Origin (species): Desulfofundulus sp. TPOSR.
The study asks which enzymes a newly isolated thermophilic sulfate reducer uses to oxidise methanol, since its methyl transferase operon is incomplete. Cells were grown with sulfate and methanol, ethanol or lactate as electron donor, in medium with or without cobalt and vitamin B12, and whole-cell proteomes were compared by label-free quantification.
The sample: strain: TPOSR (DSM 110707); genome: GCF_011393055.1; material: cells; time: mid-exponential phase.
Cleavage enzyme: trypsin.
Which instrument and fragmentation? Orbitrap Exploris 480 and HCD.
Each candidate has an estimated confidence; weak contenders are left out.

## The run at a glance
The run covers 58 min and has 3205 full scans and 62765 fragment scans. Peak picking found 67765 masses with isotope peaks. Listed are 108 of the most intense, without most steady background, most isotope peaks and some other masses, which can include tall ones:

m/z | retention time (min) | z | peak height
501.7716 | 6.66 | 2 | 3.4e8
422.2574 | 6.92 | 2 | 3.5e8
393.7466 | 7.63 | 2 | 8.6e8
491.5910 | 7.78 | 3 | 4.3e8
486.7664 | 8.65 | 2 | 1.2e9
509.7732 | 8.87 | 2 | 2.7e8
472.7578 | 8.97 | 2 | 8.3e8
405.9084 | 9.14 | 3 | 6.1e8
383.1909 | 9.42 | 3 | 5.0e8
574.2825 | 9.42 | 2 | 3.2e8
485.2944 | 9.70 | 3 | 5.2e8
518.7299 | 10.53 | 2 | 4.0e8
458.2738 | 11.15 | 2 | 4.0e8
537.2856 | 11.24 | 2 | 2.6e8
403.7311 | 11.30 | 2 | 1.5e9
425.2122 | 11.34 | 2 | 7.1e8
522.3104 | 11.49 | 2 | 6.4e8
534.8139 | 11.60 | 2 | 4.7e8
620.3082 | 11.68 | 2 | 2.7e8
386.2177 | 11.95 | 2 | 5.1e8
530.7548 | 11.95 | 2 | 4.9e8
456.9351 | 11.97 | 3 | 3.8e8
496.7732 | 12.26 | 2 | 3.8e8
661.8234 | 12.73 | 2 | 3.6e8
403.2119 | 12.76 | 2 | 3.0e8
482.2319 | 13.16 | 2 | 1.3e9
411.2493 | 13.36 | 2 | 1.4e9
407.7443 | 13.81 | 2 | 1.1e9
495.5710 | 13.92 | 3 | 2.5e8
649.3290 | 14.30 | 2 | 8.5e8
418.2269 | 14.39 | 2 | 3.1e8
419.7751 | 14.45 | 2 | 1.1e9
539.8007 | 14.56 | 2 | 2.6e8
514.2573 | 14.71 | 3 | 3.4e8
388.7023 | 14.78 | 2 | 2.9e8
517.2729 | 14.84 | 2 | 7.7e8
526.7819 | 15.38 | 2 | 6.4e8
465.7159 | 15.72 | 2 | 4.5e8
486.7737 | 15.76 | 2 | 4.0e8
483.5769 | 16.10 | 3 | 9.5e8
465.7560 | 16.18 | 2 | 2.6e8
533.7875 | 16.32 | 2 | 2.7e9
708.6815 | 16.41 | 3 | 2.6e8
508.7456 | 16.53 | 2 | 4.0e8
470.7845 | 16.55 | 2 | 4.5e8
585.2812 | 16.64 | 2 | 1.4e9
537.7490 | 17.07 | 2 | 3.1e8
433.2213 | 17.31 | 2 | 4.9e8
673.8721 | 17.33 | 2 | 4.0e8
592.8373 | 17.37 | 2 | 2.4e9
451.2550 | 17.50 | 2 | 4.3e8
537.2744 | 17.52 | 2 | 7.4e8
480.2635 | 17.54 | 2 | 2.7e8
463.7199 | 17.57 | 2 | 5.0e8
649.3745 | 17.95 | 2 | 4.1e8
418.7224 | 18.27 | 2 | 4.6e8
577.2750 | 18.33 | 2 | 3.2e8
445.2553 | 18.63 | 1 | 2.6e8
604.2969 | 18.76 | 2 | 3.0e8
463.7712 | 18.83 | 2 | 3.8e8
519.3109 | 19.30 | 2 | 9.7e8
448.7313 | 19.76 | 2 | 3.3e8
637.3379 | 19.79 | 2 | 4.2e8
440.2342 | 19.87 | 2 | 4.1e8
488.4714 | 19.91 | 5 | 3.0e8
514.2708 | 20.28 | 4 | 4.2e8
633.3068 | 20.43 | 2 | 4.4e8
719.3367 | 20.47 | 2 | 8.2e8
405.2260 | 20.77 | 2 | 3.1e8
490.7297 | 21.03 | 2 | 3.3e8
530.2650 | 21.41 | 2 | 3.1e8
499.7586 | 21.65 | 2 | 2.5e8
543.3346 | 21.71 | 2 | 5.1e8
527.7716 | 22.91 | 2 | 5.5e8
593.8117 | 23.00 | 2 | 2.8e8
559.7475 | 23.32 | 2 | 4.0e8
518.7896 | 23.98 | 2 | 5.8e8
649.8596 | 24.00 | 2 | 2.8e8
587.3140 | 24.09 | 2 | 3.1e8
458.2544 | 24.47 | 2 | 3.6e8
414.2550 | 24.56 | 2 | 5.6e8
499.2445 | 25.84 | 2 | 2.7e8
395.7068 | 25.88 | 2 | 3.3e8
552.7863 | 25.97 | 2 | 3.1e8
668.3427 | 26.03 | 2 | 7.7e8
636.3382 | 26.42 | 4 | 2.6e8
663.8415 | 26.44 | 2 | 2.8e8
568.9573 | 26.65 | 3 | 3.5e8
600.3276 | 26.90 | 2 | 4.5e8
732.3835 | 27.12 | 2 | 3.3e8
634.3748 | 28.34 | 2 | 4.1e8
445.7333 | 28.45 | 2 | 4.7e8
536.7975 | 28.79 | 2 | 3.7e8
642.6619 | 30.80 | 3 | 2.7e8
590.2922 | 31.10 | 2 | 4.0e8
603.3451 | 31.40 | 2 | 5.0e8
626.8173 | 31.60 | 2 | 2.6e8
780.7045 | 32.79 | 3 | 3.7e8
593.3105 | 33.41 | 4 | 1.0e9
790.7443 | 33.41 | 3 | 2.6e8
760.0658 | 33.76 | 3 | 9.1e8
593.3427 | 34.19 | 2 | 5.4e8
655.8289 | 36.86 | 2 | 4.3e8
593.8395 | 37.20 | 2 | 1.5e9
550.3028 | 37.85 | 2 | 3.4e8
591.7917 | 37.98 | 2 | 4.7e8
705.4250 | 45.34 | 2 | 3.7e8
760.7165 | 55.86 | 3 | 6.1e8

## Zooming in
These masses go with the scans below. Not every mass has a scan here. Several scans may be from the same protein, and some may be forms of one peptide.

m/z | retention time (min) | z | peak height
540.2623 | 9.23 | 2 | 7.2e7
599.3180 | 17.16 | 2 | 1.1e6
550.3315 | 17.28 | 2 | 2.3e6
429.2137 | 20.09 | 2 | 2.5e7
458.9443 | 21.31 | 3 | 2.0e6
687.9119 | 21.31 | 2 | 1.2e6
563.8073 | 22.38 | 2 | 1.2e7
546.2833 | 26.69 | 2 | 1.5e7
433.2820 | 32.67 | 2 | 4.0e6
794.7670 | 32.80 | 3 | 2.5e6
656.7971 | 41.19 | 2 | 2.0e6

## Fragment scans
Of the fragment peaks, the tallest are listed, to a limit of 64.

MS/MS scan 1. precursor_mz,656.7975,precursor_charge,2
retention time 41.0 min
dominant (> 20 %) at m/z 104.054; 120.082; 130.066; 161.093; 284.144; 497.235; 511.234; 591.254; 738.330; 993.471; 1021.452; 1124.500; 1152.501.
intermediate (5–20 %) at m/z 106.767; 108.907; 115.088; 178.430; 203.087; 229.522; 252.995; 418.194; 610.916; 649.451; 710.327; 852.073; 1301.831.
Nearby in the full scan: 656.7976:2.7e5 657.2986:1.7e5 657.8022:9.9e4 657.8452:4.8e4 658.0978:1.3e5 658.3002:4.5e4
Assignments:
y2 +AA 161.093
y8 993.471
y8++ 497.235
b5 591.254
b6 +F 738.330
b7++ +P 418.194
b8 +W 1021.452
b8++ 511.234
b9 +M 1152.501
a6 710.327
a9 1124.500
internal MA 203.087
internal PW 284.144
imm. M 104.054
imm. F 120.082
Rank 1: GFDRDFPWMAA
Est. probability: 0.99
Protein: SEC-C motif-containing protein (SAMN02745219_03519, A0A1M6MT38, Desulfofundulus thermosubterraneus)

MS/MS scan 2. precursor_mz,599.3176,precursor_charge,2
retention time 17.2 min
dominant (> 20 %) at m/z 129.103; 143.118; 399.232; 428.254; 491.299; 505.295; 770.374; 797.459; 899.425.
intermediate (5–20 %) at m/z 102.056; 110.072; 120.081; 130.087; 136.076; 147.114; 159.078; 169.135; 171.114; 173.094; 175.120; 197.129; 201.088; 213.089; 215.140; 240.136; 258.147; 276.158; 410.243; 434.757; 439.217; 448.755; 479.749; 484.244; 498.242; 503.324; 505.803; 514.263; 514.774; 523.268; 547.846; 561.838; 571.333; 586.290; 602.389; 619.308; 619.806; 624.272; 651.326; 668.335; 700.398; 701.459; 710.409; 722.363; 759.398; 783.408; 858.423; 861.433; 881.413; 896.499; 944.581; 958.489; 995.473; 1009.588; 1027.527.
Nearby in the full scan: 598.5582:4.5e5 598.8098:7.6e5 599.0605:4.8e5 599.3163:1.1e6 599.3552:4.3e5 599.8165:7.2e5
Assignments:
y1 +K 147.114
y2 +E 276.158
y3 +Y 439.217
y4 +F 586.290
y6 +PS 770.374
y7 +E 899.425
y8 +K 1027.527
y8++ 514.263
b2 +GL 171.114
b4 +KE 428.254
b7 +PSF 759.398
y1-H2O 129.103
y1-NH3 130.087
y2-H2O 258.147
y7-H2O 881.413
b4-H2O 410.243
a2 143.118
internal PSFYE 624.272
imm. E 102.056
imm. F 120.081
imm. Y 136.076
Rank 1: GLKEPSFYEK
Est. probability: 0.99
Protein: SEC-C motif-containing protein (SAMN02745219_03519, A0A1M6MT38, Desulfofundulus thermosubterraneus)

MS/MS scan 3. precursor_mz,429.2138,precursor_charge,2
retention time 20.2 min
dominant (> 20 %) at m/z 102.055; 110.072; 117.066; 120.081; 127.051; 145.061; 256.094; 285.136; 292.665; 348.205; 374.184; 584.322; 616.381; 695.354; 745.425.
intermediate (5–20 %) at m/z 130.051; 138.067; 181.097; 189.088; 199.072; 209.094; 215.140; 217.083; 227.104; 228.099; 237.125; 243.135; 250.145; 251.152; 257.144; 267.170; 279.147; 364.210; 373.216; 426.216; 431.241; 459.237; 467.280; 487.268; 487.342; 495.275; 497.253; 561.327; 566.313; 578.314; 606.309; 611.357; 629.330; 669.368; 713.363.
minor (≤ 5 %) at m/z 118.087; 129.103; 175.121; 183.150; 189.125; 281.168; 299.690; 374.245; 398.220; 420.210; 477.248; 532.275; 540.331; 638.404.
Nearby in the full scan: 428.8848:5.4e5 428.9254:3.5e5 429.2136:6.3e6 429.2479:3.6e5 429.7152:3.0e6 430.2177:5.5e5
Assignments:
y2 +FA 237.125
y3 +H 374.184
y4 +I 487.268
y5 +P 584.322
y5++ 292.665
y6 +E 713.363
b2 +GS 145.061
y6-H2O 695.354
b2-H2O 127.051
b3-H2O 256.094
a2 117.066
prec-H2O++ 420.210
internal SE-CO 189.088
internal SE-H2O 199.072
internal EP-H2O 209.094
internal SE 217.083
internal EP 227.104
internal IH 251.152
internal HF 285.136
internal PIH 348.205
internal IHF 398.220
internal EPIH 477.248
internal PIHF 495.275
imm. E 102.055
imm. H 110.072
imm. F 120.081
Rank 1: GSEPIHFA
Est. probability: 0.99
Protein: NADH-quinone oxidoreductase subunit E (SAMN02745219_02956, A0A1M6KRI9, Desulfofundulus thermosubterraneus)

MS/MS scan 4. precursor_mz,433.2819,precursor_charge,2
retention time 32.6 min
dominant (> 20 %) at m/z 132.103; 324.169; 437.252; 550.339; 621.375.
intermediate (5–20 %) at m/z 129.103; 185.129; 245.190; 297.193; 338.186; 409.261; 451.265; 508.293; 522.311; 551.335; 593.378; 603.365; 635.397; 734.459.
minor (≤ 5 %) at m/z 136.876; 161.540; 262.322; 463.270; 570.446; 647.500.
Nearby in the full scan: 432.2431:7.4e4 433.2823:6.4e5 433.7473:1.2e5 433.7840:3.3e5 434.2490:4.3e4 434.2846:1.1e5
Assignments:
y1 +L 132.103
y2 +I 245.190
b3 +VSH 324.169
b4 +L 437.252
b5 +I 550.339
b6 +A 621.375
b7 +I 734.459
b6-H2O 603.365
a4 409.261
a6 593.378
internal IA 185.129
internal SHL 338.186
Rank 1: VSHLIAIL
Est. probability: 0.99
Protein: NADH-quinone oxidoreductase subunit E (SAMN02745219_02956, A0A1M6KRI9, Desulfofundulus thermosubterraneus)

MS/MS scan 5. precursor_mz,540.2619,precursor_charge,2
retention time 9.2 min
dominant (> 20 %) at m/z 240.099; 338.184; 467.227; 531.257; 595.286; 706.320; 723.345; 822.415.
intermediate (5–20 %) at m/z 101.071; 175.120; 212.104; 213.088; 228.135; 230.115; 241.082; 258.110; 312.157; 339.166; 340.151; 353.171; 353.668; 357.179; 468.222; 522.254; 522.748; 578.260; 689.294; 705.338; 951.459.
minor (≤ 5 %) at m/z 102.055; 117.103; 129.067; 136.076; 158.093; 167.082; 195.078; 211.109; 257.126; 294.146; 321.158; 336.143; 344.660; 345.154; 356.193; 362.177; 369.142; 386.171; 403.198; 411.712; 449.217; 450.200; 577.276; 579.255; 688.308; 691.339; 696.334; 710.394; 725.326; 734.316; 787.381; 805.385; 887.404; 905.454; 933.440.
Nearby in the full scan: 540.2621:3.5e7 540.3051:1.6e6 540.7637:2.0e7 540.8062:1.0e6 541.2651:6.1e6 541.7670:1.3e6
Assignments:
y1 +R 175.120
y2 +Y 338.184
y3 +E 467.227
y4 +Q 595.286
y5 +Q 723.345
y5++ 362.177
y6 +V 822.415
y6++ 411.712
y7 +E 951.459
b2 +QE 258.110
b3 +V 357.179
y1-NH3 158.093
y2-NH3 321.158
y3-H2O 449.217
y3-NH3 450.200
y4-H2O 577.276
y4-NH3 578.260
y5-H2O 705.338
y5-NH3 706.320
y5-H2O++ 353.171
y6-NH3 805.385
y6-NH3++ 403.198
y7-H2O 933.440
b2-H2O 240.099
b2-NH3 241.082
b3-H2O 339.166
b3-NH3 340.151
a1 101.071
a2 230.115
prec-H2O++ 531.257
internal VQ 228.135
internal QQ 257.126
internal VQQ 356.193
internal QQE 386.171
imm. E 102.055
imm. Y 136.076
Rank 1: QEVQQEYR
Est. probability: 0.99
Protein: NADH-quinone oxidoreductase subunit E (SAMN02745219_02956, A0A1M6KRI9, Desulfofundulus thermosubterraneus)

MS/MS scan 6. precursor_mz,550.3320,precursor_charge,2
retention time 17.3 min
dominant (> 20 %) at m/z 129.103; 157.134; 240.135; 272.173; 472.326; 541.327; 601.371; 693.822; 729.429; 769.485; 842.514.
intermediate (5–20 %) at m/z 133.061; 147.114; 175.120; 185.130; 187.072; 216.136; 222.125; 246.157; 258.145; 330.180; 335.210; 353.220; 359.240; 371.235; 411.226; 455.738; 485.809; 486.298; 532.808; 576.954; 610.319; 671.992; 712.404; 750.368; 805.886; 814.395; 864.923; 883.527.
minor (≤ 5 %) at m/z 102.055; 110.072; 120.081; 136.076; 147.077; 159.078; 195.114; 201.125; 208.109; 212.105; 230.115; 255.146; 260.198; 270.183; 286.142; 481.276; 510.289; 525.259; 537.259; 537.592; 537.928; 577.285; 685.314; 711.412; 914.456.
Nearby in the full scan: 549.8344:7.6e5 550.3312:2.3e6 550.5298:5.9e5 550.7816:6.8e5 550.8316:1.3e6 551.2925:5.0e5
Assignments:
y1 +R 175.120
y2 +A 246.157
y3 +I 359.240
y4 +I 472.326
y5 +E 601.371
y6 +Q 729.429
y7 +L 842.514
y8++ +K 485.809
b2 +EK 258.145
y6-H2O 711.412
y6-NH3 712.404
b2-H2O 240.135
b3-H2O 353.220
b4-H2O 481.276
b5-H2O 610.319
a1 102.055
prec-H2O++ 541.327
internal IA-CO 157.134
internal IA 185.130
Rank 1: EKLQEIIAR
Est. probability: 0.99
Protein: NADH-quinone oxidoreductase subunit E (SAMN02745219_02956, A0A1M6KRI9, Desulfofundulus thermosubterraneus)

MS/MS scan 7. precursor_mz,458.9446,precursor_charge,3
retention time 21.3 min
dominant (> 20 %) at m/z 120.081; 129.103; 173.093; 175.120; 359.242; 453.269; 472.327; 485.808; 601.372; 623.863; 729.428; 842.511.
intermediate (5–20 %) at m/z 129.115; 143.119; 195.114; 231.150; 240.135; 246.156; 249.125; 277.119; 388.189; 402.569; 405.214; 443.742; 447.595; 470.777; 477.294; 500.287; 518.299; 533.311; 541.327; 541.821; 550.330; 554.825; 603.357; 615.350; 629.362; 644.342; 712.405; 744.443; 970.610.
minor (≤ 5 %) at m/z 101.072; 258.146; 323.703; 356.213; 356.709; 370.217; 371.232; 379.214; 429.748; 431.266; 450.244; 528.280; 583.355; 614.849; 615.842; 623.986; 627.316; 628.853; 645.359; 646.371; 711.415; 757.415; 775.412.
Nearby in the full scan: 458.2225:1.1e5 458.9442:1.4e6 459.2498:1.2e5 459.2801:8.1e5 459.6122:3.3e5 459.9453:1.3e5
Relative to scan 6, this peptide measures about 275.16 Da heavier. The peaks in common include that scan's y1, y2, y3, y4, y5, y6, y7 and y8++. Moved by the same mass: that scan's b2 to 533.311 (b4 here).
Assignments:
y1 +R 175.120
y2 +A 246.156
y3 +I 359.242
y4 +I 472.327
y5 +E 601.372
y6 +Q 729.428
y7 +L 842.511
y8 +K 970.610
y8++ 485.808
y9++ +E 550.330
y10++ +F 623.863
b3 +KFE 405.214
b4 +K 533.311
b5++ +L 323.703
y5-H2O 583.355
y6-H2O 711.415
y6-NH3 712.405
y6-H2O++ 356.213
y6-NH3++ 356.709
y8-NH3++ 477.294
y9-H2O++ 541.327
y9-NH3++ 541.821
y10-NH3++ 615.350
b3-NH3 388.189
b5-NH3 629.362
b6-NH3++ 379.214
b7-NH3++ 443.742
b8-NH3++ 500.287
prec-NH3+++ 453.269
internal EK-H2O 240.135
internal FE-CO 249.125
internal EK 258.146
internal FE 277.119
internal EKL 371.232
internal FEKL 518.299
imm. Q 101.072
imm. F 120.081
imm. R 129.115
Rank 1: KFEKLQEIIAR
Est. probability: 0.99
Protein: NADH-quinone oxidoreductase subunit E (SAMN02745219_02956, A0A1M6KRI9, Desulfofundulus thermosubterraneus)

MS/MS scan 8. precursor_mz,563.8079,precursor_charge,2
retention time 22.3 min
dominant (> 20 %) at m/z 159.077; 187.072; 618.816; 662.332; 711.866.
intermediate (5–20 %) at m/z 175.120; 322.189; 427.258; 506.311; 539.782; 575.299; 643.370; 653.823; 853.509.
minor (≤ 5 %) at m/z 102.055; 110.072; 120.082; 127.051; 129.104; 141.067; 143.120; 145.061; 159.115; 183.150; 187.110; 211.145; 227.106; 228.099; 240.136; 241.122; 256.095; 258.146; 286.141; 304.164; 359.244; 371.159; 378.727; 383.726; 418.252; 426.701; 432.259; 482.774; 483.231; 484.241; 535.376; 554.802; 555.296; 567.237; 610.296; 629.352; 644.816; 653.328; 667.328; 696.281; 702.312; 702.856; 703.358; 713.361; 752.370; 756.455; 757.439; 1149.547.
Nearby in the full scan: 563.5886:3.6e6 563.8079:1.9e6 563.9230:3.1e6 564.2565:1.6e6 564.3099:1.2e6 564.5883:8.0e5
Against scan 3, this peptide measures about 269.19 Da heavier. Shared peaks include that scan's b2. Shifted by that mass, divided by the ion's charge: that scan's y2 to 506.311 (y4 here), y3 to 643.370 (y5 here), y4 to 756.455 (y6 here), y5 to 853.509 (y7 here), y5++ to 427.258 (y7++ here).
Assignments:
y1 +R 175.120
y3 +AL 359.244
y4 +F 506.311
y5 +H 643.370
y5++ 322.189
y6 +I 756.455
y6++ 378.727
y7 +P 853.509
y7++ 427.258
b2 +GS 145.061
b4 +EP 371.159
b5 +I 484.241
y8-H2O++ 482.774
b2-H2O 127.051
b3-H2O 256.095
prec-H2O++ 554.802
prec-NH3++ 555.296
imm. E 102.055
imm. H 110.072
imm. F 120.082
Rank 1: GSEPIHFALR
Est. probability: 0.99
Protein: NADH-quinone oxidoreductase subunit E (SAMN02745219_02956, A0A1M6KRI9, Desulfofundulus thermosubterraneus)

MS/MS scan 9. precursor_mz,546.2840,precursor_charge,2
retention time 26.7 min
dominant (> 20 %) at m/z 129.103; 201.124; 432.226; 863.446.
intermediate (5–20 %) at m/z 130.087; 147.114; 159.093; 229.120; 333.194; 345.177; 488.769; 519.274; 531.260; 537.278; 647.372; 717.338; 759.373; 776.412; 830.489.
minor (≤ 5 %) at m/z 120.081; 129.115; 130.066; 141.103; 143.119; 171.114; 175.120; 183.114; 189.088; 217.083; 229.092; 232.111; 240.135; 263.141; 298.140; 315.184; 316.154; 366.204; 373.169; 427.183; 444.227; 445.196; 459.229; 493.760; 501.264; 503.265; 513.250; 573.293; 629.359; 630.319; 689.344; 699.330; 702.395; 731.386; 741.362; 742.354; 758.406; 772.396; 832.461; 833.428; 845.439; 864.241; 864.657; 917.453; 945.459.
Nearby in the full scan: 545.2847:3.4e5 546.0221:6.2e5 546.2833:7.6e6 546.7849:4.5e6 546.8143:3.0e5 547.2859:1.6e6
Assignments:
y1 +K 147.114
y2 +W 333.194
y3 +W 519.274
y4 +K 647.372
y5 +E 776.412
y6 +S 863.446
y6++ 432.226
y7++ +L 488.769
b2 +DL 229.120
b3 +S 316.154
b4 +E 445.196
b5 +K 573.293
b6 +W 759.373
b7 +W 945.459
y1-H2O 129.103
y1-NH3 130.087
y2-H2O 315.184
y3-H2O 501.264
y4-H2O 629.359
y5-H2O 758.406
y6-H2O 845.439
b3-H2O 298.140
b4-H2O 427.183
b6-H2O 741.362
a2 201.124
a7 917.453
prec-H2O++ 537.278
internal SE-CO 189.088
internal SE 217.083
internal SEK 345.177
internal WW 373.169
internal EKW 444.227
internal SEKW 531.260
imm. W 159.093
Rank 1: DLSEKWWK
Est. probability: 0.99
Protein: SEC-C motif-containing protein (SAMN02745219_03519, A0A1M6MT38, Desulfofundulus thermosubterraneus)

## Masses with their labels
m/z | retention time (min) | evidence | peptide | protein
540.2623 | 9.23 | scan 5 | QEVQQEYR | NADH-quinone oxidoreductase subunit E (A0A1M6KRI9)
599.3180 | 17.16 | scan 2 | GLKEPSFYEK | SEC-C motif-containing protein (A0A1M6MT38)
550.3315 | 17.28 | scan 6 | EKLQEIIAR | NADH-quinone oxidoreductase subunit E (A0A1M6KRI9)
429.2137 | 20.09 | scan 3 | GSEPIHFA | NADH-quinone oxidoreductase subunit E (A0A1M6KRI9)
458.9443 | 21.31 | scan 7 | KFEKLQEIIAR | NADH-quinone oxidoreductase subunit E (A0A1M6KRI9)
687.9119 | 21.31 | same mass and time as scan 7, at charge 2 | KFEKLQEIIAR | NADH-quinone oxidoreductase subunit E (A0A1M6KRI9)
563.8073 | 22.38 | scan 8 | GSEPIHFALR | NADH-quinone oxidoreductase subunit E (A0A1M6KRI9)
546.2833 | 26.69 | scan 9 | DLSEKWWK | SEC-C motif-containing protein (A0A1M6MT38)
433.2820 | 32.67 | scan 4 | VSHLIAIL | NADH-quinone oxidoreductase subunit E (A0A1M6KRI9)
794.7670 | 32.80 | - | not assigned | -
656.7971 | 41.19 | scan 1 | GFDRDFPWMAA | SEC-C motif-containing protein (A0A1M6MT38)

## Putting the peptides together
- Scans 1, 2 and 9: 3 peptides of SEC-C motif-containing protein (SAMN02745219_03519, A0A1M6MT38, Desulfofundulus thermosubterraneus). These scans cover residues 72-79, 87-97 and 183-192 of its 307 residues.
- Scans 3, 4, 5, 6, 7 and 8: 6 peptides of NADH-quinone oxidoreductase subunit E (SAMN02745219_02956, A0A1M6KRI9, Desulfofundulus thermosubterraneus). These scans cover residues 7-17, 22-37 and 90-99 of its 170 residues.